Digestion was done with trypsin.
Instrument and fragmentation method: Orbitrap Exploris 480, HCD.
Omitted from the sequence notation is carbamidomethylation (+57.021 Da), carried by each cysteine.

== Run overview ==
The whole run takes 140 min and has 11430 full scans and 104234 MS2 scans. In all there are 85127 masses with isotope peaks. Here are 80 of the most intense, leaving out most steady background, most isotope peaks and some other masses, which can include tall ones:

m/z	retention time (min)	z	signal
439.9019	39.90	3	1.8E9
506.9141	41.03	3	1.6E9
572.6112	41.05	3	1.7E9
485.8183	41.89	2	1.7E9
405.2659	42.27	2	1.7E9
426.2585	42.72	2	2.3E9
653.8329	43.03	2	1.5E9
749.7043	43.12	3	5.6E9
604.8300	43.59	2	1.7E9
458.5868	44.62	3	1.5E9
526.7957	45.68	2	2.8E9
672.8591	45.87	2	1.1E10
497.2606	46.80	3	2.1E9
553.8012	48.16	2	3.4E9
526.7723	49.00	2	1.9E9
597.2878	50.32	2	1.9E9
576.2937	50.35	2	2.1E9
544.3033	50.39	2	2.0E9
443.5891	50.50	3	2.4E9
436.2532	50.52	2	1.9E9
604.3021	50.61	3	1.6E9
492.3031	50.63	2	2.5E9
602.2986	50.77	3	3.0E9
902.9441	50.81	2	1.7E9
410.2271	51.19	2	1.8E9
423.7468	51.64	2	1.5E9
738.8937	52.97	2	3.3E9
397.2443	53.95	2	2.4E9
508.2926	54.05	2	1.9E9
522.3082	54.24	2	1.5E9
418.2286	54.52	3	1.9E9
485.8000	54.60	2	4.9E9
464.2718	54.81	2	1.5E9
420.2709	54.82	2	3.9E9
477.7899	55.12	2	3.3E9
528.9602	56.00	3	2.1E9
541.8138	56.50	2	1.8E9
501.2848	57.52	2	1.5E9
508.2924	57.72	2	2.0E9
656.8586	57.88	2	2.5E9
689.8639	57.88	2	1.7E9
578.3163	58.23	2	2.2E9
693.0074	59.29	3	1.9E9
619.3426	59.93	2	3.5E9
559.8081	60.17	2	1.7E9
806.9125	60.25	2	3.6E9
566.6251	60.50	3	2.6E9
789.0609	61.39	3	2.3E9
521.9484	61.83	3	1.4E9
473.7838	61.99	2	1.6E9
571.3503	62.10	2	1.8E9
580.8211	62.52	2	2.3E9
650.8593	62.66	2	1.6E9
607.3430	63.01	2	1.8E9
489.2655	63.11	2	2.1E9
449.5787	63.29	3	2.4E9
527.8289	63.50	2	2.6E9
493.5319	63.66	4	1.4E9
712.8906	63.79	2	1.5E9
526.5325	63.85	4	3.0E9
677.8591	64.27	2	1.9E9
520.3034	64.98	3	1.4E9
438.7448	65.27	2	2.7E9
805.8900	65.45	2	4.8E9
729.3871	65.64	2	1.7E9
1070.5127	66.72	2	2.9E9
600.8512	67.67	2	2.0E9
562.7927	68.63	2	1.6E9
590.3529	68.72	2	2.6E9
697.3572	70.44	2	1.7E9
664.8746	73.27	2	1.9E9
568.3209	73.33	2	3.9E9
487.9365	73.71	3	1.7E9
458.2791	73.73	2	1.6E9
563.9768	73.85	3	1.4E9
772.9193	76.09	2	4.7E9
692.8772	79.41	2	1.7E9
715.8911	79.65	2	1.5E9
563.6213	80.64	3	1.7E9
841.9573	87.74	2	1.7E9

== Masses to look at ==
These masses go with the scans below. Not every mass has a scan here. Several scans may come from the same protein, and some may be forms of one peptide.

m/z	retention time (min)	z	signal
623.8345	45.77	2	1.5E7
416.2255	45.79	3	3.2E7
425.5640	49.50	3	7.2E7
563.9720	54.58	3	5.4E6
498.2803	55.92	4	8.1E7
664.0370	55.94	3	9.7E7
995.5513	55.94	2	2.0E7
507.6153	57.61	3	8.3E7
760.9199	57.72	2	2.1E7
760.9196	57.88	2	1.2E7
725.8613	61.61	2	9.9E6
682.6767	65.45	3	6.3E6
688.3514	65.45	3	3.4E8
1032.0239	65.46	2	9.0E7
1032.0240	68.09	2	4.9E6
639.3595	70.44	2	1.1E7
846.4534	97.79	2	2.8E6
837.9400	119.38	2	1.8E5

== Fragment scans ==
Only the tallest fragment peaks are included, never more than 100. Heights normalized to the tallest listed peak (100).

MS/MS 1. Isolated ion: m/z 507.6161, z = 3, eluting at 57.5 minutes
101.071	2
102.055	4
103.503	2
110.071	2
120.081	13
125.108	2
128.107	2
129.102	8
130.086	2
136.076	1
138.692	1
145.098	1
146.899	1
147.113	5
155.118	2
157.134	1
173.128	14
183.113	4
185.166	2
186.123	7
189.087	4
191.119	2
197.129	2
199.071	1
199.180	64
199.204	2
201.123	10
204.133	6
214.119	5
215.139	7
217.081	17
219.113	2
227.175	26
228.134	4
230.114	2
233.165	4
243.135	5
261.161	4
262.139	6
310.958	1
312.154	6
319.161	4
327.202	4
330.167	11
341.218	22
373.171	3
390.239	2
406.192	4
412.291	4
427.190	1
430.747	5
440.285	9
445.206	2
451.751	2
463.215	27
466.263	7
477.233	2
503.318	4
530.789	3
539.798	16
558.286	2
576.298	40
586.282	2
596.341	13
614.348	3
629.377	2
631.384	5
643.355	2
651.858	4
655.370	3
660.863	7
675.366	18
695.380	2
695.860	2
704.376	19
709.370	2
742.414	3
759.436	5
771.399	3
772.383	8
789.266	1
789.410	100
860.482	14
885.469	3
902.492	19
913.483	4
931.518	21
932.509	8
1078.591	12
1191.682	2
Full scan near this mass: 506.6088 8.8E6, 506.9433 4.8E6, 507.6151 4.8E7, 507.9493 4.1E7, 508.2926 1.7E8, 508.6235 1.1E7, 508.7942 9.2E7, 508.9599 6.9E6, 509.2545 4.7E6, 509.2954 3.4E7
First choice: LSELFATQQLKDK, probability 0.99
Source protein: Multifunctional fusion protein (secF, A0A3E4L2A3, Bacteroides intestinalis)
Matched peaks: 147.113 -> y(1) | 262.139 -> y(2) | 390.239 -> y(3) | 503.318 -> y(4) | 631.384 -> y(5) | 759.436 -> y(6) | 860.482 -> y(7) | 430.747 -> y(7)++ | 931.518 -> y(8) | 466.263 -> y(8)++ | 1078.591 -> y(9) | 539.798 -> y(9)++ | 1191.682 -> y(10) | 596.341 -> y(10)++ | 660.863 -> y(11)++ | 704.376 -> y(12)++ | 201.123 -> b(2) | 330.167 -> b(3) | 129.102 -> y(1)-H2O | 130.086 -> y(1)-NH3 | 614.348 -> y(5)-NH3 | 742.414 -> y(6)-NH3 | 530.789 -> y(9)-H2O++ | 651.858 -> y(11)-H2O++ | 695.380 -> y(12)-H2O++ | 695.860 -> y(12)-NH3++ | 183.113 -> b(2)-H2O | 312.154 -> b(3)-H2O | 643.355 -> b(6)-H2O | 173.128 -> a(2) | 477.233 -> internal SELF | 101.071 -> imm. Q | 102.055 -> imm. E | 120.081 -> imm. F
Likely co-fragmented peptide: IINVLGSDGK [z=2] - 204.133 -> y(2) | 227.175 -> b(2) | 319.161 -> y(3) | 341.218 -> b(3) | 406.192 -> y(4) | 440.285 -> b(4) | 463.215 -> y(5) | 576.298 -> y(6) | 675.366 -> y(7) | 789.410 -> y(8) | 902.492 -> y(9)

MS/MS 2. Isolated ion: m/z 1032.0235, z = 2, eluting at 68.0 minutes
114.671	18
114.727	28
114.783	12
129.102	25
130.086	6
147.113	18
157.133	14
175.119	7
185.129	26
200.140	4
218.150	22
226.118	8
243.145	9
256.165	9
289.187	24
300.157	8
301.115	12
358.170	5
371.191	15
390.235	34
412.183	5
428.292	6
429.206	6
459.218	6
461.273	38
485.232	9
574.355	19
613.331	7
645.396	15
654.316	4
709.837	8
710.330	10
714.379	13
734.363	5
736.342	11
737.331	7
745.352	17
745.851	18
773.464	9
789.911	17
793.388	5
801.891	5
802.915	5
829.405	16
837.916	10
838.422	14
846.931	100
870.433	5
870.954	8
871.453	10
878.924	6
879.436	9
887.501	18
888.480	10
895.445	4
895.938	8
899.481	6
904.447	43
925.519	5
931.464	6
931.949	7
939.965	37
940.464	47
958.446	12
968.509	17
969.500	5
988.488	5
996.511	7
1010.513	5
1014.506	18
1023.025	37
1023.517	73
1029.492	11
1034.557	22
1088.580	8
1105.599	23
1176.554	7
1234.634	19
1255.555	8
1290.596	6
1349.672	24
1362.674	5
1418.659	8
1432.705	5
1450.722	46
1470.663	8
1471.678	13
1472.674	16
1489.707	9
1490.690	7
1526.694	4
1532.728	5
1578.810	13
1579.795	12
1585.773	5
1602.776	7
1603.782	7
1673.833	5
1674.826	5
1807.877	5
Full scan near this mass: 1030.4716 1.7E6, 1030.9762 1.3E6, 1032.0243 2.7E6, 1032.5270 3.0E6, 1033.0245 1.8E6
First choice: ALADNKTDEAFNQALATAAK, probability 0.99
Source protein: Multifunctional fusion protein (secF, A0A3E4L2A3, Bacteroides intestinalis)
Matched peaks: 147.113 -> y(1) | 218.150 -> y(2) | 289.187 -> y(3) | 390.235 -> y(4) | 461.273 -> y(5) | 574.355 -> y(6) | 645.396 -> y(7) | 887.501 -> y(9) | 1034.557 -> y(10) | 1105.599 -> y(11) | 1234.634 -> y(12) | 1349.672 -> y(13) | 1450.722 -> y(14) | 1578.810 -> y(15) | 789.911 -> y(15)++ | 846.931 -> y(16)++ | 1807.877 -> y(17) | 904.447 -> y(17)++ | 939.965 -> y(18)++ | 996.511 -> y(19)++ | 185.129 -> b(2) | 256.165 -> b(3) | 371.191 -> b(4) | 485.232 -> b(5) | 613.331 -> b(6) | 714.379 -> b(7) | 829.405 -> b(8) | 958.446 -> b(9) | 1029.492 -> b(10) | 1176.554 -> b(11) | 1290.596 -> b(12) | 1418.659 -> b(13) | 709.837 -> b(13)++ | 1489.707 -> b(14) | 745.352 -> b(14)++ | 1602.776 -> b(15) | 801.891 -> b(15)++ | 1673.833 -> b(16) | 129.102 -> y(1)-H2O | 130.086 -> y(1)-NH3 | 200.140 -> y(2)-H2O | 1088.580 -> y(11)-NH3 | 1432.705 -> y(14)-H2O | 837.916 -> y(16)-H2O++ | 838.422 -> y(16)-NH3++ | 895.445 -> y(17)-H2O++ | 895.938 -> y(17)-NH3++ | 1471.678 -> b(14)-H2O | 1472.674 -> b(14)-NH3 | 736.342 -> b(14)-H2O++ | 793.388 -> b(15)-NH3++ | 878.924 -> b(17)-H2O++ | 157.133 -> a(2) | 1023.025 -> precursor-H2O++ | 1023.517 -> precursor-NH3++ | 243.145 -> internal NK | 300.157 -> internal LAD | 301.115 -> internal ADN | 358.170 -> internal DNK | 429.206 -> internal ADNK | 459.218 -> internal DNKT | 745.851 -> b(14)++ iso1 | 940.464 -> y(18)++ iso1 | 1603.782 -> b(15) iso1 | 1674.826 -> b(16) iso1

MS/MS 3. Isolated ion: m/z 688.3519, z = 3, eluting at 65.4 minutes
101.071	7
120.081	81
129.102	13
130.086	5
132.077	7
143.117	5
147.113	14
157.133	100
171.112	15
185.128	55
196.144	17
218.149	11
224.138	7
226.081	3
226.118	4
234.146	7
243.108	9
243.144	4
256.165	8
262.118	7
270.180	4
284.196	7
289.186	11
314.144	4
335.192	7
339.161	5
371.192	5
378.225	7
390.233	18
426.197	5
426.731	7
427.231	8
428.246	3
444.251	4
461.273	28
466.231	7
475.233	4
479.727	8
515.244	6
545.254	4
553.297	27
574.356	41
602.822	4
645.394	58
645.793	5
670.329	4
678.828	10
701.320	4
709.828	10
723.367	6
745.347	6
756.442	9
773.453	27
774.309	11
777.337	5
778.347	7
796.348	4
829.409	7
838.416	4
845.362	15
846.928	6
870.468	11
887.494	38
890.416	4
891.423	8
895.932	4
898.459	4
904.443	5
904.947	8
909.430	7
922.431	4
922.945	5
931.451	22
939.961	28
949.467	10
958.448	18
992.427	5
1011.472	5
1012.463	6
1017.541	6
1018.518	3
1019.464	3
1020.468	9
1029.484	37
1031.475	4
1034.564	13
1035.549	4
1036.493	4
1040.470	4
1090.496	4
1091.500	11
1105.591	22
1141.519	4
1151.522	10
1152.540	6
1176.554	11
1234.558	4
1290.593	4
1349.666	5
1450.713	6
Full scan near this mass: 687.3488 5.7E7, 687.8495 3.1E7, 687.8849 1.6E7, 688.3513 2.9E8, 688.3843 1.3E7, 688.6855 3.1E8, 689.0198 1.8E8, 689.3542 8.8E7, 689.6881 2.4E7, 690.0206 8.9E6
Same neutral mass as scan 2, at another charge, but 3 min earlier. Recurring here: scan 2's y(9), y(10), y(11), y(13), y(14), y(16)++, y(17)++ and y(18)++.
First choice: ALADNKTDEAFNQALATAAK, probability 0.99
Source protein: Multifunctional fusion protein (secF, A0A3E4L2A3, Bacteroides intestinalis)
Matched peaks: 147.113 -> y(1) | 218.149 -> y(2) | 289.186 -> y(3) | 390.233 -> y(4) | 461.273 -> y(5) | 574.356 -> y(6) | 645.394 -> y(7) | 773.453 -> y(8) | 887.494 -> y(9) | 444.251 -> y(9)++ | 1034.564 -> y(10) | 1105.591 -> y(11) | 553.297 -> y(11)++ | 1349.666 -> y(13) | 1450.713 -> y(14) | 846.928 -> y(16)++ | 904.443 -> y(17)++ | 939.961 -> y(18)++ | 185.128 -> b(2) | 256.165 -> b(3) | 371.192 -> b(4) | 829.409 -> b(8) | 958.448 -> b(9) | 479.727 -> b(9)++ | 1029.484 -> b(10) | 515.244 -> b(10)++ | 1176.554 -> b(11) | 1290.593 -> b(12) | 645.793 -> b(12)++ | 709.828 -> b(13)++ | 745.347 -> b(14)++ | 129.102 -> y(1)-H2O | 130.086 -> y(1)-NH3 | 378.225 -> y(8)-H2O++ | 870.468 -> y(9)-NH3 | 1017.541 -> y(10)-NH3 | 838.416 -> y(16)-NH3++ | 895.932 -> y(17)-NH3++ | 931.451 -> y(18)-NH3++ | 1011.472 -> b(10)-H2O | 1012.463 -> b(10)-NH3 | 701.320 -> b(13)-NH3++ | 157.133 -> a(2) | 243.108 -> internal NQ | 243.144 -> internal NK | 262.118 -> internal FN | 314.144 -> internal NQA | 427.231 -> internal NQAL | 101.071 -> imm. Q | 120.081 -> imm. F | 904.947 -> y(17)++ iso1
Likely co-fragmented peptide: GLLAELDENGNTK [z=2] - 171.112 -> b(2) | 284.196 -> b(3) | 777.337 -> y(7) | 890.416 -> y(8) | 1019.464 -> y(9) | 1090.496 -> y(10)

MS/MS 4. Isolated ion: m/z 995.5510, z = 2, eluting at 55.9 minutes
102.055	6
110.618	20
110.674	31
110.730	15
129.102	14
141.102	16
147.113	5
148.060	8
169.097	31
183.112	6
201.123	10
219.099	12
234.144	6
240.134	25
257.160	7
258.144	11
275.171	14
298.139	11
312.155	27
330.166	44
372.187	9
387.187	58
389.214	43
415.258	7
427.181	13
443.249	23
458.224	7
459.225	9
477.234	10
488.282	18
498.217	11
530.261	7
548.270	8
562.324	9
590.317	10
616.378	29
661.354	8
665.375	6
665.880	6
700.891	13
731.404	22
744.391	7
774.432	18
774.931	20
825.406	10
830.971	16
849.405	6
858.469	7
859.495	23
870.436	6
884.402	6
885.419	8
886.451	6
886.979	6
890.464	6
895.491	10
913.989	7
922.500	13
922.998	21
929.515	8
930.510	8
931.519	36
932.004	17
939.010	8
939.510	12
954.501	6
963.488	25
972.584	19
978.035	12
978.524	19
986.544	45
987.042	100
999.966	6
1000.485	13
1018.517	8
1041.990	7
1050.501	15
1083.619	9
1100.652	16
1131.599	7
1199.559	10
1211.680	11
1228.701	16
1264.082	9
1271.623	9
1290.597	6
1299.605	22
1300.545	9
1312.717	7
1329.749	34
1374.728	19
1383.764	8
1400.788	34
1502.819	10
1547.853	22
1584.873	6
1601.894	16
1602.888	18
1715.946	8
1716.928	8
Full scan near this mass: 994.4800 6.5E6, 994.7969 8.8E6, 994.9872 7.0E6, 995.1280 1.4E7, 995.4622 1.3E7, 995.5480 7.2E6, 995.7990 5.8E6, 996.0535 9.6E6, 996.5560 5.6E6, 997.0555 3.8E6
Relative to scan 1, the neutral mass is about 469.26 Da heavier. The peaks in common include that scan's b(2), b(3) and y(1). Moved by the same mass: scan 1's y(2) to 731.404 (y(6) here), y(3) to 859.495 (y(7) here), y(4) to 972.584 (y(8) here), y(5) to 1100.652 (y(9) here), y(6) to 1228.701 (y(10) here).
First choice: LSELFATQQLKDKVNQK, probability 0.99
Source protein: Multifunctional fusion protein (secF, A0A3E4L2A3, Bacteroides intestinalis)
Matched peaks: 147.113 -> y(1) | 275.171 -> y(2) | 389.214 -> y(3) | 488.282 -> y(4) | 616.378 -> y(5) | 731.404 -> y(6) | 859.495 -> y(7) | 972.584 -> y(8) | 1100.652 -> y(9) | 1228.701 -> y(10) | 1329.749 -> y(11) | 665.375 -> y(11)++ | 1400.788 -> y(12) | 700.891 -> y(12)++ | 1547.853 -> y(13) | 774.432 -> y(13)++ | 830.971 -> y(14)++ | 895.491 -> y(15)++ | 939.010 -> y(16)++ | 201.123 -> b(2) | 330.166 -> b(3) | 443.249 -> b(4) | 590.317 -> b(5) | 661.354 -> b(6) | 890.464 -> b(8) | 1018.517 -> b(9) | 1131.599 -> b(10) | 1374.728 -> b(12) | 1502.819 -> b(13) | 1601.894 -> b(14) | 1715.946 -> b(15) | 858.469 -> b(15)++ | 922.500 -> b(16)++ | 129.102 -> y(1)-H2O | 257.160 -> y(2)-H2O | 258.144 -> y(2)-NH3 | 372.187 -> y(3)-NH3 | 1083.619 -> y(9)-NH3 | 1211.680 -> y(10)-NH3 | 1312.717 -> y(11)-NH3 | 1383.764 -> y(12)-NH3 | 886.979 -> y(15)-NH3++ | 183.112 -> b(2)-H2O | 312.155 -> b(3)-H2O | 744.391 -> b(7)-H2O | 1584.873 -> b(14)-NH3 | 913.989 -> b(16)-NH3++ | 415.258 -> a(4) | 562.324 -> a(5) | 986.544 -> precursor-H2O++ | 987.042 -> precursor-NH3++ | 477.234 -> internal SELF | 102.055 -> imm. E | 665.880 -> y(11)++ iso1 | 774.931 -> y(13)++ iso1 | 922.998 -> b(16)++ iso1 | 939.510 -> y(16)++ iso1 | 1602.888 -> b(14) iso1

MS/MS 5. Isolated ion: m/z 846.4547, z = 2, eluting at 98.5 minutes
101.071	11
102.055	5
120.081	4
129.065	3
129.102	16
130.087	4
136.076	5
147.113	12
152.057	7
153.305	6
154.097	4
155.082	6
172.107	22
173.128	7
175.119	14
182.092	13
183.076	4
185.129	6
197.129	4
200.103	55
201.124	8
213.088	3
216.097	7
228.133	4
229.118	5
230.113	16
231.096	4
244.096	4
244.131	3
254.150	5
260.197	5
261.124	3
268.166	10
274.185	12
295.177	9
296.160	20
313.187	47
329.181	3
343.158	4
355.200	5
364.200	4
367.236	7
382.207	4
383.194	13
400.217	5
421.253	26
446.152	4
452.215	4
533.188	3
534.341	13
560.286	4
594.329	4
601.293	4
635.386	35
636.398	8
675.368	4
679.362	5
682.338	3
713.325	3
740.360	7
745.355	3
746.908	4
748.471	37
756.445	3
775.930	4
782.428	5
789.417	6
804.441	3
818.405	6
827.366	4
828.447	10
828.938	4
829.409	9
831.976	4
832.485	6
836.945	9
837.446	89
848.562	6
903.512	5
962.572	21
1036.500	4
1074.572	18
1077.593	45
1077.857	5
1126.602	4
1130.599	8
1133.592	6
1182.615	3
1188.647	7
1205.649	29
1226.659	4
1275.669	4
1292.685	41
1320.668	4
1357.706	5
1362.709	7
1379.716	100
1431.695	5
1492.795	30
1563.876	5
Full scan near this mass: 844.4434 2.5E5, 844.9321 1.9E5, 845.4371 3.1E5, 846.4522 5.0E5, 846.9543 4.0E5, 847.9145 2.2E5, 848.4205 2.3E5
First choice: QAISSQDDVITLFVR, probability 0.99
Source protein: Multifunctional fusion protein (secF, A0A3E4L2A3, Bacteroides intestinalis)
Matched peaks: 175.119 -> y(1) | 274.185 -> y(2) | 421.253 -> y(3) | 534.341 -> y(4) | 635.386 -> y(5) | 748.471 -> y(6) | 962.572 -> y(8) | 1077.593 -> y(9) | 1205.649 -> y(10) | 1292.685 -> y(11) | 1379.716 -> y(12) | 1492.795 -> y(13) | 746.908 -> y(13)++ | 782.428 -> y(14)++ | 200.103 -> b(2) | 313.187 -> b(3) | 400.217 -> b(4) | 594.329 -> y(10)-H2O++ | 1275.669 -> y(11)-NH3 | 182.092 -> b(2)-H2O | 183.076 -> b(2)-NH3 | 295.177 -> b(3)-H2O | 296.160 -> b(3)-NH3 | 382.207 -> b(4)-H2O | 383.194 -> b(4)-NH3 | 101.071 -> a(1) | 172.107 -> a(2) | 837.446 -> precursor-H2O++ | 173.128 -> internal IS-CO | 185.129 -> internal AI | 201.124 -> internal IS | 216.097 -> internal SQ | 446.152 -> internal SQDD | 120.081 -> imm. F

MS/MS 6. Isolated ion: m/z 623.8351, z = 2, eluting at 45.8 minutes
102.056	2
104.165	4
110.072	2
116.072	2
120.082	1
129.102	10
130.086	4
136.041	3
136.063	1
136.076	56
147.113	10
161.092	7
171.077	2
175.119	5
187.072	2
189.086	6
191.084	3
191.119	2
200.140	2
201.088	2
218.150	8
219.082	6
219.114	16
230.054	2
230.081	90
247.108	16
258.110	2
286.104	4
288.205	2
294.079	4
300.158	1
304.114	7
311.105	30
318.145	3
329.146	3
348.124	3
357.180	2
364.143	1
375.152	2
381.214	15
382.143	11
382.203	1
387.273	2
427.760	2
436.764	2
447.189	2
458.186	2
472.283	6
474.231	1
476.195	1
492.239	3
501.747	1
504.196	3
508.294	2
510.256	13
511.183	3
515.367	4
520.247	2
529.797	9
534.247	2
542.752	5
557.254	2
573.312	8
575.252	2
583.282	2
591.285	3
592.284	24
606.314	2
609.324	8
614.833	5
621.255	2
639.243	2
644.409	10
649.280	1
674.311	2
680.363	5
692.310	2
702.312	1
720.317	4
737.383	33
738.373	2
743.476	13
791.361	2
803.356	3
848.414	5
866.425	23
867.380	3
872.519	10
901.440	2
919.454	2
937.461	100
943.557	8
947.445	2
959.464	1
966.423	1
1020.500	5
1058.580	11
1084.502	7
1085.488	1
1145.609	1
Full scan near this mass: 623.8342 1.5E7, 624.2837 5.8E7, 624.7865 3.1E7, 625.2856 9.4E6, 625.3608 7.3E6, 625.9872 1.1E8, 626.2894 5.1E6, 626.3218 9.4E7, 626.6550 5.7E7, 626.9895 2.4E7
First choice: TSDAEVEKVLR, probability 0.99
Source protein: Multifunctional fusion protein (secF, A0A3E4L2A3, Bacteroides intestinalis)
Matched peaks: 175.119 -> y(1) | 288.205 -> y(2) | 387.273 -> y(3) | 515.367 -> y(4) | 644.409 -> y(5) | 743.476 -> y(6) | 872.519 -> y(7) | 436.764 -> y(7)++ | 943.557 -> y(8) | 472.283 -> y(8)++ | 1058.580 -> y(9) | 529.797 -> y(9)++ | 1145.609 -> y(10) | 573.312 -> y(10)++ | 189.086 -> b(2) | 304.114 -> b(3) | 375.152 -> b(4) | 504.196 -> b(5) | 959.464 -> b(9) | 427.760 -> y(7)-H2O++ | 171.077 -> b(2)-H2O | 286.104 -> b(3)-H2O | 161.092 -> a(2) | 614.833 -> precursor-H2O++ | 102.056 -> imm. E
Likely co-fragmented peptide: YM[Oxidation]AEGAVEYAK [z=2] - 147.113 -> y(1) | 218.150 -> y(2) | 311.105 -> b(2) | 381.214 -> y(3) | 382.143 -> b(3) | 510.256 -> y(4) | 511.183 -> b(4) | 609.324 -> y(5) | 639.243 -> b(6) | 680.363 -> y(6) | 737.383 -> y(7) | 866.425 -> y(8) | 937.461 -> y(9) | 1084.502 -> y(10)

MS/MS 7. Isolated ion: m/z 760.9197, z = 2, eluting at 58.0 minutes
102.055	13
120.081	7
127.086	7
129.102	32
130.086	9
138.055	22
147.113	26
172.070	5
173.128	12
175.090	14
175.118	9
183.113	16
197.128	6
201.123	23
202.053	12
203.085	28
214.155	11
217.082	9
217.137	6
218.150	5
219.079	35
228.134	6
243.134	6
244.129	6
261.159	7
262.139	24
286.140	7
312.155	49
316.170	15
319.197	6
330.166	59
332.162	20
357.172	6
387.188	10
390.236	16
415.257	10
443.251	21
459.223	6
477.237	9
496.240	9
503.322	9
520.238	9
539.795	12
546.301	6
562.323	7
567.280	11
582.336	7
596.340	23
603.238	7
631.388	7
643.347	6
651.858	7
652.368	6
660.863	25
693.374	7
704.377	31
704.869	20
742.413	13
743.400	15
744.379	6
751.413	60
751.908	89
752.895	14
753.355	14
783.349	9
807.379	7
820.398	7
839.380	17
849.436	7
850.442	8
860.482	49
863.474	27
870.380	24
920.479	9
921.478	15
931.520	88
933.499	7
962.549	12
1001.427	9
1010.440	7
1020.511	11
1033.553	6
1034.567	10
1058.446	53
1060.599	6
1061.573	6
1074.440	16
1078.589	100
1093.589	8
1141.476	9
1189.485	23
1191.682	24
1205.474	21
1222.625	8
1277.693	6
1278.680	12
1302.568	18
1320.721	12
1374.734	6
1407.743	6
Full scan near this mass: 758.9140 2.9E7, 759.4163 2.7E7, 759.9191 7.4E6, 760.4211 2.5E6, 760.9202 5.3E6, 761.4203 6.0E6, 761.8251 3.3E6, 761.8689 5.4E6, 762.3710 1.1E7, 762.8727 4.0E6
The same neutral mass as scan 1, at another charge and at about the same time. Shared peaks include scan 1's y(7), y(8), y(9), y(9)++, y(10), y(10)++, y(11)++ and y(12)++.
First choice: LSELFATQQLKDK, probability 0.99
Source protein: Multifunctional fusion protein (secF, A0A3E4L2A3, Bacteroides intestinalis)
Matched peaks: 147.113 -> y(1) | 262.139 -> y(2) | 390.236 -> y(3) | 503.322 -> y(4) | 631.388 -> y(5) | 860.482 -> y(7) | 931.520 -> y(8) | 1078.589 -> y(9) | 539.795 -> y(9)++ | 1191.682 -> y(10) | 596.340 -> y(10)++ | 1320.721 -> y(11) | 660.863 -> y(11)++ | 1407.743 -> y(12) | 704.377 -> y(12)++ | 201.123 -> b(2) | 330.166 -> b(3) | 443.251 -> b(4) | 1374.734 -> b(12) | 129.102 -> y(1)-H2O | 130.086 -> y(1)-NH3 | 244.129 -> y(2)-H2O | 742.413 -> y(6)-NH3 | 1061.573 -> y(9)-NH3 | 651.858 -> y(11)-H2O++ | 183.113 -> b(2)-H2O | 312.155 -> b(3)-H2O | 643.347 -> b(6)-H2O | 744.379 -> b(7)-H2O | 173.128 -> a(2) | 415.257 -> a(4) | 751.908 -> precursor-H2O++ | 217.082 -> internal SE | 243.134 -> internal EL | 261.159 -> internal LF | 477.237 -> internal SELF | 102.055 -> imm. E | 120.081 -> imm. F
Likely co-fragmented peptide: AM[Oxidation]IMGMSSEAGYEK [z=2] - 219.079 -> b(2) | 332.162 -> b(3) | 496.240 -> y(4) | 567.280 -> y(5) | 783.349 -> y(7) | 870.380 -> y(8) | 1001.427 -> y(9) | 1058.446 -> y(10) | 1189.485 -> y(11) | 1302.568 -> y(12)

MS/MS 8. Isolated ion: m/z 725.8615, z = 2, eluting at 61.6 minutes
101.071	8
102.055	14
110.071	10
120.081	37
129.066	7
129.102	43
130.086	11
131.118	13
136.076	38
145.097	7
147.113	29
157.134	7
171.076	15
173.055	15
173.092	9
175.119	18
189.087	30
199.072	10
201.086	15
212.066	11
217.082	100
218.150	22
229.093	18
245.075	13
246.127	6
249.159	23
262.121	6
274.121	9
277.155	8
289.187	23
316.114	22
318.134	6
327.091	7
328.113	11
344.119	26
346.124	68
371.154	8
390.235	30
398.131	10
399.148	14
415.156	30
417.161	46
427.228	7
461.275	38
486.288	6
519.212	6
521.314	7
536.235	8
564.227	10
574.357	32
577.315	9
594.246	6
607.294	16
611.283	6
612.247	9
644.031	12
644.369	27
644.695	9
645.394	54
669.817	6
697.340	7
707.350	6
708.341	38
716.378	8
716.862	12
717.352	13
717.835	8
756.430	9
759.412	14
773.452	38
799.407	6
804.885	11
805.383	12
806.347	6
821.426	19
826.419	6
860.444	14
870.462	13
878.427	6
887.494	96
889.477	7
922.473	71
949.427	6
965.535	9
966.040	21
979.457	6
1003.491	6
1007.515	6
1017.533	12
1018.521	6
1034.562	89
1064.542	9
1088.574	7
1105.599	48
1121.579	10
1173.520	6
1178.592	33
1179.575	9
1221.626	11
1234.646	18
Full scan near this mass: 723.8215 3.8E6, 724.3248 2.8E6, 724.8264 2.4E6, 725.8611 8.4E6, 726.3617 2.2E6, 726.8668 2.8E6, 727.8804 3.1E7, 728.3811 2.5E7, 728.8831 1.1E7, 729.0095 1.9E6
Against scan 2, the neutral mass is about 612.32 Da lighter. The peaks in common include scan 2's y(4), y(5), y(6), y(7), y(9), y(10), y(11) and y(12). Moved by the same mass: scan 2's b(8) to 217.082 (b(2) here), b(9) to 346.124 (b(3) here), b(10) to 417.161 (b(4) here), b(11) to 564.227 (b(5) here).
First choice: TDEAFNQALATAAK, probability 0.99
Source protein: Multifunctional fusion protein (secF, A0A3E4L2A3, Bacteroides intestinalis)
Matched peaks: 147.113 -> y(1) | 218.150 -> y(2) | 289.187 -> y(3) | 390.235 -> y(4) | 461.275 -> y(5) | 574.357 -> y(6) | 645.394 -> y(7) | 773.452 -> y(8) | 887.494 -> y(9) | 1034.562 -> y(10) | 1105.599 -> y(11) | 1234.646 -> y(12) | 217.082 -> b(2) | 346.124 -> b(3) | 417.161 -> b(4) | 564.227 -> b(5) | 129.102 -> y(1)-H2O | 130.086 -> y(1)-NH3 | 756.430 -> y(8)-NH3 | 870.462 -> y(9)-NH3 | 1017.533 -> y(10)-NH3 | 1088.574 -> y(11)-NH3 | 199.072 -> b(2)-H2O | 328.113 -> b(3)-H2O | 399.148 -> b(4)-H2O | 189.087 -> a(2) | 536.235 -> a(5) | 716.862 -> precursor-H2O++ | 717.352 -> precursor-NH3++ | 145.097 -> internal AT-CO | 173.092 -> internal AT | 201.086 -> internal EA | 245.075 -> internal DE | 262.121 -> internal FN | 316.114 -> internal DEA | 427.228 -> internal NQAL | 101.071 -> imm. Q | 102.055 -> imm. E | 120.081 -> imm. F
Likely co-fragmented peptide: NNDAITLTGNNFR [z=2] - 175.119 -> y(1) | 229.093 -> b(2) | 344.119 -> b(3) | 415.156 -> b(4) | 607.294 -> y(5) | 708.341 -> y(6) | 821.426 -> y(7) | 922.473 -> y(8) | 1221.626 -> y(11)

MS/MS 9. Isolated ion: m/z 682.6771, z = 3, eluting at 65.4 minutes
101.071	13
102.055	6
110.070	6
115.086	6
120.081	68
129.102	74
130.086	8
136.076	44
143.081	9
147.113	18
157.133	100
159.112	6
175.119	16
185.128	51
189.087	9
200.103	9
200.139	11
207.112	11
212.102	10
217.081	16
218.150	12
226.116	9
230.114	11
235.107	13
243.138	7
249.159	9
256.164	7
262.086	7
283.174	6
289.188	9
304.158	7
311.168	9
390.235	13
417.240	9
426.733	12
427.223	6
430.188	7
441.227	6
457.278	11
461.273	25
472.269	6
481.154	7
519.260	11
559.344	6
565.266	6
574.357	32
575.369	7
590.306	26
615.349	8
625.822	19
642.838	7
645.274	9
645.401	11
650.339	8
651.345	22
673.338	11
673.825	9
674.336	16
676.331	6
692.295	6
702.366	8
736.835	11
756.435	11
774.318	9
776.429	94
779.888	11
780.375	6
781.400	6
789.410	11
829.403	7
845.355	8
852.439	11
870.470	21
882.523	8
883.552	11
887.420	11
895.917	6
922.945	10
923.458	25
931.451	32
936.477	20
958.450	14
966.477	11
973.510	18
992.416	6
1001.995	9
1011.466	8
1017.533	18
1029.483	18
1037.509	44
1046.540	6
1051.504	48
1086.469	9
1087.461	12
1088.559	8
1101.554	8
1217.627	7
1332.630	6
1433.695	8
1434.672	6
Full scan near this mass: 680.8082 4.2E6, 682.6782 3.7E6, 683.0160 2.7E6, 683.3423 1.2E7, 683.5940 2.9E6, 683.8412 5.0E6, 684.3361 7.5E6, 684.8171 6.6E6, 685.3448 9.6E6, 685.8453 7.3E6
First choice: ALADNKTDEAFNQ[Ammonia-loss]ALATAAK, probability 0.40; else ALADNKTDEAFN[Ammonia-loss]QALATAAK, probability 0.35
The doubt is over which residue is modified.
Source protein: Multifunctional fusion protein (secF, A0A3E4L2A3, Bacteroides intestinalis), if the peptide is right
Matched peaks (best match): 147.113 -> y(1) | 218.150 -> y(2) | 289.188 -> y(3) | 390.235 -> y(4) | 461.273 -> y(5) | 574.357 -> y(6) | 645.401 -> y(7) | 756.435 -> y(8) | 870.470 -> y(9) | 1017.533 -> y(10) | 1088.559 -> y(11) | 1217.627 -> y(12) | 1332.630 -> y(13) | 1433.695 -> y(14) | 781.400 -> y(15)++ | 895.917 -> y(17)++ | 931.451 -> y(18)++ | 185.128 -> b(2) | 256.164 -> b(3) | 829.403 -> b(8) | 958.450 -> b(9) | 1029.483 -> b(10) | 736.835 -> b(14)++ | 129.102 -> y(1)-H2O | 130.086 -> y(1)-NH3 | 200.139 -> y(2)-H2O | 426.733 -> y(9)-H2O++ | 427.223 -> y(9)-NH3++ | 887.420 -> y(17)-NH3++ | 922.945 -> y(18)-NH3++ | 1011.466 -> b(10)-H2O | 157.133 -> a(2) | 102.055 -> imm. E | 120.081 -> imm. F

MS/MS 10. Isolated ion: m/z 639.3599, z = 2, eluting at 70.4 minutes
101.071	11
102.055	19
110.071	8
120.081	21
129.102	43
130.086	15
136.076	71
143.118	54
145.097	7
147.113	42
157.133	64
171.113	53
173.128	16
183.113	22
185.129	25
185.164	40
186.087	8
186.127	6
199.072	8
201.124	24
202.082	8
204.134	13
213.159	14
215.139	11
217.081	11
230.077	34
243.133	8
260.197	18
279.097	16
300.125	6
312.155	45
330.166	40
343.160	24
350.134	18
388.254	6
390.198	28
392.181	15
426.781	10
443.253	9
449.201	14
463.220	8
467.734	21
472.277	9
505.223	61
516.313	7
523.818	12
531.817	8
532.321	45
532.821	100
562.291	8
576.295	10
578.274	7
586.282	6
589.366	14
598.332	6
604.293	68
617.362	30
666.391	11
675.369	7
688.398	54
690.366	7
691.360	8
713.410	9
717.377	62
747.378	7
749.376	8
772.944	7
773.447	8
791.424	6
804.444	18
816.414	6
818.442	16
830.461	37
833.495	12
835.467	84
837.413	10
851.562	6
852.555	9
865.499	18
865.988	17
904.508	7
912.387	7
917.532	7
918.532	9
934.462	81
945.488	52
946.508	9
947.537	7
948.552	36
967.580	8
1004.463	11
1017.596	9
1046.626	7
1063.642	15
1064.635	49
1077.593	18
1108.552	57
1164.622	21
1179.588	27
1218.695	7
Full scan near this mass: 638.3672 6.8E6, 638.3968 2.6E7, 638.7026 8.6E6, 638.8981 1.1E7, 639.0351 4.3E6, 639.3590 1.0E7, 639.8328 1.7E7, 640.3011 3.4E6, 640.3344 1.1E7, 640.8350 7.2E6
Relative to scan 7, the neutral mass is about 243.12 Da lighter. The peaks in common include that scan's b(2), b(3), b(4) and y(1). Shifted by that mass: scan 7's y(4) to 260.197 (y(2) here), y(7) to 617.362 (y(5) here), y(8) to 688.398 (y(6) here), y(9) to 835.467 (y(7) here), y(10) to 948.552 (y(8) here).
First choice: LSELFATQQLK, probability 0.99
Source protein: Multifunctional fusion protein (secF, A0A3E4L2A3, Bacteroides intestinalis)
Matched peaks: 147.113 -> y(1) | 260.197 -> y(2) | 388.254 -> y(3) | 516.313 -> y(4) | 617.362 -> y(5) | 688.398 -> y(6) | 835.467 -> y(7) | 948.552 -> y(8) | 1077.593 -> y(9) | 1164.622 -> y(10) | 201.124 -> b(2) | 330.166 -> b(3) | 443.253 -> b(4) | 129.102 -> y(1)-H2O | 130.086 -> y(1)-NH3 | 818.442 -> y(7)-NH3 | 183.113 -> b(2)-H2O | 312.155 -> b(3)-H2O | 173.128 -> a(2) | 101.071 -> imm. Q | 102.055 -> imm. E | 120.081 -> imm. F

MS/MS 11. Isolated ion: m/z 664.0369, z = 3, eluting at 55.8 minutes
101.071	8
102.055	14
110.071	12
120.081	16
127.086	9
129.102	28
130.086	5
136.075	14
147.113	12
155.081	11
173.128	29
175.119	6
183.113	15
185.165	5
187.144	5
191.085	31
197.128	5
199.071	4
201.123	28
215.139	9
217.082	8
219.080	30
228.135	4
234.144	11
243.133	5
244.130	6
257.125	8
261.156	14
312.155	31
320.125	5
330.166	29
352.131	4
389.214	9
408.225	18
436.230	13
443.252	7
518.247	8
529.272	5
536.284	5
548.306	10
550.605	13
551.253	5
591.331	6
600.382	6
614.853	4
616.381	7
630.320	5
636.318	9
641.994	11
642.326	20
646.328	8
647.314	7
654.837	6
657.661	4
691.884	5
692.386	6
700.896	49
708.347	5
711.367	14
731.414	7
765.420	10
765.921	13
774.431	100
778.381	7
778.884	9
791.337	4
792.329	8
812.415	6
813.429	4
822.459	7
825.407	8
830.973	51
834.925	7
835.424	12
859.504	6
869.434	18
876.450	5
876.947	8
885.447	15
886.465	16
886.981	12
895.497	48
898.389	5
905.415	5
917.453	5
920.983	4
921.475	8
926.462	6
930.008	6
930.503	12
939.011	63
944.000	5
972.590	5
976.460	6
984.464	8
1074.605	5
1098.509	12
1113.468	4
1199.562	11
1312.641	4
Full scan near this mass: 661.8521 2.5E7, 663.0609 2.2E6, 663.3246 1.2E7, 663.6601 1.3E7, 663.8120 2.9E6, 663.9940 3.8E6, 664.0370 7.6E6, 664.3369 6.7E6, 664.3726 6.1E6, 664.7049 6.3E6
Same neutral mass as scan 4, in a different charge state and at about the same time. Recurring here: that scan's y(5), y(7), y(8), y(12)++, y(13)++, y(14)++, y(15)++ and y(16)++.
First choice: LSELFATQQLKDKVNQK, probability 0.95; else LSELFATQQLKDKVQNK, probability 0.05
These differ by one swap of neighbours.
Source protein: Multifunctional fusion protein (secF, A0A3E4L2A3, Bacteroides intestinalis)
Matched peaks (best match): 147.113 -> y(1) | 389.214 -> y(3) | 616.381 -> y(5) | 859.504 -> y(7) | 972.590 -> y(8) | 614.853 -> y(10)++ | 700.896 -> y(12)++ | 774.431 -> y(13)++ | 830.973 -> y(14)++ | 895.497 -> y(15)++ | 939.011 -> y(16)++ | 201.123 -> b(2) | 330.166 -> b(3) | 443.252 -> b(4) | 129.102 -> y(1)-H2O | 130.086 -> y(1)-NH3 | 691.884 -> y(12)-H2O++ | 692.386 -> y(12)-NH3++ | 765.420 -> y(13)-H2O++ | 765.921 -> y(13)-NH3++ | 822.459 -> y(14)-NH3++ | 886.981 -> y(15)-NH3++ | 930.008 -> y(16)-H2O++ | 930.503 -> y(16)-NH3++ | 183.113 -> b(2)-H2O | 312.155 -> b(3)-H2O | 173.128 -> a(2) | 199.071 -> internal SE-H2O | 215.139 -> internal EL-CO | 217.082 -> internal SE | 243.133 -> internal EL | 244.130 -> internal KD | 257.125 -> internal QQ | 101.071 -> imm. Q | 102.055 -> imm. E | 120.081 -> imm. F
Likely co-fragmented peptide: M[Oxidation]ATIDKLTNDGTYSNLSK [z=3] - 219.080 -> b(2) | 234.144 -> y(2) | 320.125 -> b(3) | 548.306 -> y(5) | 711.367 -> y(6) | 812.415 -> y(7) | 869.434 -> y(8) | 984.464 -> y(9) | 1098.509 -> y(10) | 1199.562 -> y(11) | 1312.641 -> y(12)

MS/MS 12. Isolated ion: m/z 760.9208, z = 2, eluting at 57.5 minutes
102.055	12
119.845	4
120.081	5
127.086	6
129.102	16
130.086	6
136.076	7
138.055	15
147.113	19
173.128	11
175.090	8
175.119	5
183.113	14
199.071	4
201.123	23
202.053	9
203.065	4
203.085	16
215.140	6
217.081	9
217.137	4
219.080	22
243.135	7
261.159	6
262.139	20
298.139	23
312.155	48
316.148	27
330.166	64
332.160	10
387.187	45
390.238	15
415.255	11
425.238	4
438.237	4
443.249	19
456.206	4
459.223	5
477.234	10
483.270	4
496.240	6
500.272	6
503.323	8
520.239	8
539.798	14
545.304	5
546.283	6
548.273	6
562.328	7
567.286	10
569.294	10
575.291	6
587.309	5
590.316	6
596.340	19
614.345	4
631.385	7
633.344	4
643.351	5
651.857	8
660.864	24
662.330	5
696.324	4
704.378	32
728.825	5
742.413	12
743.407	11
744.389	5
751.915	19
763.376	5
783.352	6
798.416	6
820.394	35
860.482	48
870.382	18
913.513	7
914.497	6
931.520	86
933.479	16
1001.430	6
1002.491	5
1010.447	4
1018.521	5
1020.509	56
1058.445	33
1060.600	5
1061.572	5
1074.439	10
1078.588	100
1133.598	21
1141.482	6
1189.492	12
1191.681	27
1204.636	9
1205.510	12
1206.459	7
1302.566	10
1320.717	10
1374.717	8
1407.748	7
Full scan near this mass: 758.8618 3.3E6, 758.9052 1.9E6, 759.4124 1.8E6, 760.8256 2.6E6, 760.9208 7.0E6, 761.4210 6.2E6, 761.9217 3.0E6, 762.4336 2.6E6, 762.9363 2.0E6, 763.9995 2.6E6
Same neutral mass as scan 1, at another charge and at about the same time. Shared peaks include scan 1's y(7), y(8), y(9), y(9)++, y(10), y(10)++, y(11)++ and y(12)++.
First choice: LSELFATQQLKDK, probability 0.99
Source protein: Multifunctional fusion protein (secF, A0A3E4L2A3, Bacteroides intestinalis)
Matched peaks: 147.113 -> y(1) | 262.139 -> y(2) | 390.238 -> y(3) | 503.323 -> y(4) | 860.482 -> y(7) | 931.520 -> y(8) | 1078.588 -> y(9) | 539.798 -> y(9)++ | 1191.681 -> y(10) | 596.340 -> y(10)++ | 1320.717 -> y(11) | 660.864 -> y(11)++ | 1407.748 -> y(12) | 704.378 -> y(12)++ | 201.123 -> b(2) | 330.166 -> b(3) | 443.249 -> b(4) | 590.316 -> b(5) | 1018.521 -> b(9) | 1374.717 -> b(12) | 129.102 -> y(1)-H2O | 130.086 -> y(1)-NH3 | 614.345 -> y(5)-NH3 | 742.413 -> y(6)-NH3 | 913.513 -> y(8)-H2O | 914.497 -> y(8)-NH3 | 1061.572 -> y(9)-NH3 | 651.857 -> y(11)-H2O++ | 183.113 -> b(2)-H2O | 312.155 -> b(3)-H2O | 425.238 -> b(4)-H2O | 643.351 -> b(6)-H2O | 744.389 -> b(7)-H2O | 173.128 -> a(2) | 415.255 -> a(4) | 751.915 -> precursor-H2O++ | 199.071 -> internal SE-H2O | 215.140 -> internal EL-CO | 217.081 -> internal SE | 243.135 -> internal EL | 261.159 -> internal LF | 477.234 -> internal SELF | 102.055 -> imm. E | 120.081 -> imm. F
Likely co-fragmented peptide: AM[Oxidation]IMGMSSEAGYEK [z=2] - 219.080 -> b(2) | 496.240 -> y(4) | 696.324 -> y(6) | 783.352 -> y(7) | 870.382 -> y(8) | 1001.430 -> y(9) | 1058.445 -> y(10) | 1189.492 -> y(11) | 1302.566 -> y(12)

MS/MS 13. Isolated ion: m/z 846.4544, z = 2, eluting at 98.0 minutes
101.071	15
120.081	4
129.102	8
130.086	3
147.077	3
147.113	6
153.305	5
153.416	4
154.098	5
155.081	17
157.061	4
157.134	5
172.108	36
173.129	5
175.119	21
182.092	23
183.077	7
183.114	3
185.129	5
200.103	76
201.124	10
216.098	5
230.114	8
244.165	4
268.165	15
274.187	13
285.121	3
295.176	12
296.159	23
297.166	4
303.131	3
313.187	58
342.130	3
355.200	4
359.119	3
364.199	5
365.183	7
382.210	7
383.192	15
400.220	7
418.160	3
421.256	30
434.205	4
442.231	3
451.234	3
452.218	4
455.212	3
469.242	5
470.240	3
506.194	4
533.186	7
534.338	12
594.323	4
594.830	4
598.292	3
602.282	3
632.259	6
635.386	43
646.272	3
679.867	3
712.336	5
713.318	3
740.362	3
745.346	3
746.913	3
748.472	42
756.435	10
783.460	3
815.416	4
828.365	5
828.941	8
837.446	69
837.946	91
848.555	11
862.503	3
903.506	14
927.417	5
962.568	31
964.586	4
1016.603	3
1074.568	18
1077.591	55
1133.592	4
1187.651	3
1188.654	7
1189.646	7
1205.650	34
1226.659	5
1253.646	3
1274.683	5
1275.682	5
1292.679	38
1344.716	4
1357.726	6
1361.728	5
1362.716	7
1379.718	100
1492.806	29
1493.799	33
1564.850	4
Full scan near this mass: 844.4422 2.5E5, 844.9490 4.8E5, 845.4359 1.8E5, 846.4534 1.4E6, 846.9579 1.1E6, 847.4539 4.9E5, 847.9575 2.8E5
Same precursor as scan 5 and at about the same time. Shared peaks include that scan's y(5), y(6), y(8), y(9), y(10), y(11), y(12) and y(13).
First choice: QAISSQDDVITLFVR, probability 0.99
Source protein: Multifunctional fusion protein (secF, A0A3E4L2A3, Bacteroides intestinalis)
Matched peaks: 175.119 -> y(1) | 274.187 -> y(2) | 421.256 -> y(3) | 534.338 -> y(4) | 635.386 -> y(5) | 748.472 -> y(6) | 962.568 -> y(8) | 1077.591 -> y(9) | 1205.650 -> y(10) | 1292.679 -> y(11) | 1379.718 -> y(12) | 1492.806 -> y(13) | 200.103 -> b(2) | 313.187 -> b(3) | 400.220 -> b(4) | 1187.651 -> y(10)-H2O | 594.323 -> y(10)-H2O++ | 1274.683 -> y(11)-H2O | 182.092 -> b(2)-H2O | 183.077 -> b(2)-NH3 | 295.176 -> b(3)-H2O | 296.159 -> b(3)-NH3 | 382.210 -> b(4)-H2O | 383.192 -> b(4)-NH3 | 469.242 -> b(5)-H2O | 1253.646 -> b(12)-H2O | 101.071 -> a(1) | 172.108 -> a(2) | 837.446 -> precursor-H2O++ | 837.946 -> precursor-NH3++ | 157.134 -> internal AI-CO | 173.129 -> internal IS-CO | 183.114 -> internal IS-H2O | 185.129 -> internal AI | 201.124 -> internal IS | 216.098 -> internal SQ | 285.121 -> internal SSQ-H2O | 303.131 -> internal SSQ | 359.119 -> internal QDD | 120.081 -> imm. F | 594.830 -> y(10)-H2O++ iso1 | 1275.682 -> y(11)-H2O iso1 | 1493.799 -> y(13) iso1

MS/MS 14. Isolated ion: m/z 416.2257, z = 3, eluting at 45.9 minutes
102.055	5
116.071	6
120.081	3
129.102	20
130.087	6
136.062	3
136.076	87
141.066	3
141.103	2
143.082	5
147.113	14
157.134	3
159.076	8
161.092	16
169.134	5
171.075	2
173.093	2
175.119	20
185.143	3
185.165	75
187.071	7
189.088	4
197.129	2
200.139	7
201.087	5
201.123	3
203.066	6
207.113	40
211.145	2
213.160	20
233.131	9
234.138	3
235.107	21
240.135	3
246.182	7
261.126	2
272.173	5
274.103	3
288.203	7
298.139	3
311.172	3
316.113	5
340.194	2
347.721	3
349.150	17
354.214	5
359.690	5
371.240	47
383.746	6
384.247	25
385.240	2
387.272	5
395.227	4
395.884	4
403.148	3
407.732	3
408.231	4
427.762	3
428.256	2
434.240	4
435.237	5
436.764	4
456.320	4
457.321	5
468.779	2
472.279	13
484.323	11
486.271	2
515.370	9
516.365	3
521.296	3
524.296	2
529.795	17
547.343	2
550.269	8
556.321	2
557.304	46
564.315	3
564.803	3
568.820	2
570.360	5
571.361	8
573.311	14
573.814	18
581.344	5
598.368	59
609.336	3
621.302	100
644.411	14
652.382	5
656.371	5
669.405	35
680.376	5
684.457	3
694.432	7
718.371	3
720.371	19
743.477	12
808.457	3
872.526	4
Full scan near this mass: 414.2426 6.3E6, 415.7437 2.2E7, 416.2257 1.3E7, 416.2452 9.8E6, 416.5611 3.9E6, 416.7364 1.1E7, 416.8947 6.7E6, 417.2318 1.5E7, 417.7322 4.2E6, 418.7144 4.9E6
Same neutral mass as scan 6, in a different charge state and at about the same time. Recurring here: scan 6's y(4), y(5), y(6), y(7), y(7)++, y(8)++, y(9)++ and y(10)++.
First choice: TSDAEVEKVLR, probability 0.90
Source protein: Multifunctional fusion protein (secF, A0A3E4L2A3, Bacteroides intestinalis)
Matched peaks: 175.119 -> y(1) | 288.203 -> y(2) | 387.272 -> y(3) | 515.370 -> y(4) | 644.411 -> y(5) | 743.477 -> y(6) | 872.526 -> y(7) | 436.764 -> y(7)++ | 472.279 -> y(8)++ | 529.795 -> y(9)++ | 573.311 -> y(10)++ | 189.088 -> b(2) | 427.762 -> y(7)-H2O++ | 428.256 -> y(7)-NH3++ | 564.315 -> y(10)-H2O++ | 564.803 -> y(10)-NH3++ | 171.075 -> b(2)-H2O | 161.092 -> a(2) | 102.055 -> imm. E | 573.814 -> y(10)++ iso1
Likely co-fragmented peptide: YANIPVR [z=2] - 235.107 -> b(2) | 349.150 -> b(3) | 371.240 -> y(3) | 484.323 -> y(4) | 598.368 -> y(5) | 669.405 -> y(6)

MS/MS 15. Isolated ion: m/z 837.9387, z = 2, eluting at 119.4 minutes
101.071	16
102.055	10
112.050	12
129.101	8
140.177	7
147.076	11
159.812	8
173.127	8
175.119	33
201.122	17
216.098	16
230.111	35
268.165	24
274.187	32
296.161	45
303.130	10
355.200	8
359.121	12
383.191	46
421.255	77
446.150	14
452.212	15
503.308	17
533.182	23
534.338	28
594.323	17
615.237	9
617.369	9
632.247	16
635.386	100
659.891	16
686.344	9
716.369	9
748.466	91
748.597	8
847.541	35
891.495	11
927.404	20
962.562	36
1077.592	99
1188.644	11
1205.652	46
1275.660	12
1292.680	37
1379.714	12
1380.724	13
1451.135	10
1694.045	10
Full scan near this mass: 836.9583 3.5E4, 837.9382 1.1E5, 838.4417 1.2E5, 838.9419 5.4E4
Against scan 13, this peptide measures about 17.03 Da lighter. The peaks in common include scan 13's y(4), y(5), y(6), y(8), y(9), y(10), y(11) and y(12). Shifted by that mass: scan 13's b(3) to 296.161, b(4) to 383.191.
First choice: [Gln->pyro-Glu]-QAISSQDDVITLFVR, probability 0.99
Source protein: Multifunctional fusion protein (secF, A0A3E4L2A3, Bacteroides intestinalis)
Matched peaks: 175.119 -> y(1) | 274.187 -> y(2) | 421.255 -> y(3) | 534.338 -> y(4) | 635.386 -> y(5) | 748.466 -> y(6) | 847.541 -> y(7) | 962.562 -> y(8) | 1077.592 -> y(9) | 1205.652 -> y(10) | 1292.680 -> y(11) | 1379.714 -> y(12) | 296.161 -> b(3) | 383.191 -> b(4) | 927.404 -> b(9) | 617.369 -> y(5)-H2O | 594.323 -> y(10)-H2O++ | 1275.660 -> y(11)-NH3 | 452.212 -> b(5)-H2O | 268.165 -> a(3) | 355.200 -> a(4) | 173.127 -> internal IS-CO | 201.122 -> internal IS | 216.098 -> internal SQ | 303.130 -> internal SSQ | 359.121 -> internal QDD | 446.150 -> internal SQDD | 101.071 -> imm. Q | 1380.724 -> y(12) iso1

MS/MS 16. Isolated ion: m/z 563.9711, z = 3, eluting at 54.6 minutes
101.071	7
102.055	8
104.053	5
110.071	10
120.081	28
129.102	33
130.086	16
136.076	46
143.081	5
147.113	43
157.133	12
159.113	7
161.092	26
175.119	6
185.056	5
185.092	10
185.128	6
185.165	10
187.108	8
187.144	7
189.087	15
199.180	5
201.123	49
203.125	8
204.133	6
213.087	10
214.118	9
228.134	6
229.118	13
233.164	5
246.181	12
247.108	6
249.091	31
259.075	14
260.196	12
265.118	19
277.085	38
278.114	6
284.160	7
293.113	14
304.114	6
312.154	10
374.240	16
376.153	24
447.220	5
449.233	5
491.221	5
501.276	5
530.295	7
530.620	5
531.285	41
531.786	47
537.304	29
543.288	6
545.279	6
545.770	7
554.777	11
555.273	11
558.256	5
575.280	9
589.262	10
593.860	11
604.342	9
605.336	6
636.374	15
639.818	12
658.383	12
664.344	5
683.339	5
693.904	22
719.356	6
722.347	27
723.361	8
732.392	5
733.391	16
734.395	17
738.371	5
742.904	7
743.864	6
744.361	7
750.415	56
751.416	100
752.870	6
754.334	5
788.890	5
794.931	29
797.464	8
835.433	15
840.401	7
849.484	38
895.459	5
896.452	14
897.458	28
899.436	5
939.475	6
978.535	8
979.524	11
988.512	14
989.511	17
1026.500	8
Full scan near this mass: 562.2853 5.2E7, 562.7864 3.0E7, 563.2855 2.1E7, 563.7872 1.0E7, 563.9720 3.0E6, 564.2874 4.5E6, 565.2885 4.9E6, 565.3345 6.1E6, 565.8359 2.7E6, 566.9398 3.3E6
Against scan 6, the neutral mass is about 443.24 Da heavier. Recurring here: that scan's b(2) and b(3). Moved by the same mass, divided by the ion's charge: that scan's y(7)++ to 658.383 (y(11)++ here), y(8)++ to 693.904 (y(12)++ here), y(9)++ to 751.416 (y(13)++ here), y(10)++ to 794.931 (y(14)++ here).
First choice: TSDAEVEKVLRSEVK, probability 0.99
Source protein: Multifunctional fusion protein (secF, A0A3E4L2A3, Bacteroides intestinalis)
Matched peaks: 147.113 -> y(1) | 246.181 -> y(2) | 593.860 -> y(10)++ | 658.383 -> y(11)++ | 693.904 -> y(12)++ | 751.416 -> y(13)++ | 501.276 -> y(13)+++ | 794.931 -> y(14)++ | 189.087 -> b(2) | 304.114 -> b(3) | 129.102 -> y(1)-H2O | 130.086 -> y(1)-NH3 | 742.904 -> y(13)-NH3++ | 161.092 -> a(2) | 102.055 -> imm. E

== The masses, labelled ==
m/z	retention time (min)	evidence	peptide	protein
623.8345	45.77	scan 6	TSDAEVEKVLR	secF
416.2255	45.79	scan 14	TSDAEVEKVLR	secF
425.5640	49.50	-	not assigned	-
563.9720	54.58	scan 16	TSDAEVEKVLRSEVK	secF
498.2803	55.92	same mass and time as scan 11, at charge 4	LSELFATQQLKDKVNQK	secF
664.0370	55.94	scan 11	LSELFATQQLKDKVNQK	secF
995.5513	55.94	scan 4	LSELFATQQLKDKVNQK	secF
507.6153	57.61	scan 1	LSELFATQQLKDK	secF
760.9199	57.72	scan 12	LSELFATQQLKDK	secF
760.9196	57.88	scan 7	LSELFATQQLKDK	secF
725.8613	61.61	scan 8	TDEAFNQALATAAK	secF
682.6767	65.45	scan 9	ALADNKTDEAFNQ[Ammonia-loss]ALATAAK (only a guess)	secF, if the peptide is right
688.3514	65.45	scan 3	ALADNKTDEAFNQALATAAK	secF
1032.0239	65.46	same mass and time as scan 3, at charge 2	ALADNKTDEAFNQALATAAK	secF
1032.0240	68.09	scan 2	ALADNKTDEAFNQALATAAK	secF
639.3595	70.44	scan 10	LSELFATQQLK	secF
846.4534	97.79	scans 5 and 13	QAISSQDDVITLFVR	secF
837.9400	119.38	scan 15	[Gln->pyro-Glu]-QAISSQDDVITLFVR	secF

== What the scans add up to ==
- Scans 1, 2, 3, 4, 5, 6, 7, 8, 10, 11, 12, 13, 14, 15 and 16: 8 peptides of Multifunctional fusion protein (secF, A0A3E4L2A3, Bacteroides intestinalis). These scans cover residues 97-131 and 142-173 of its 999 residues. Scan 9 may belong here too.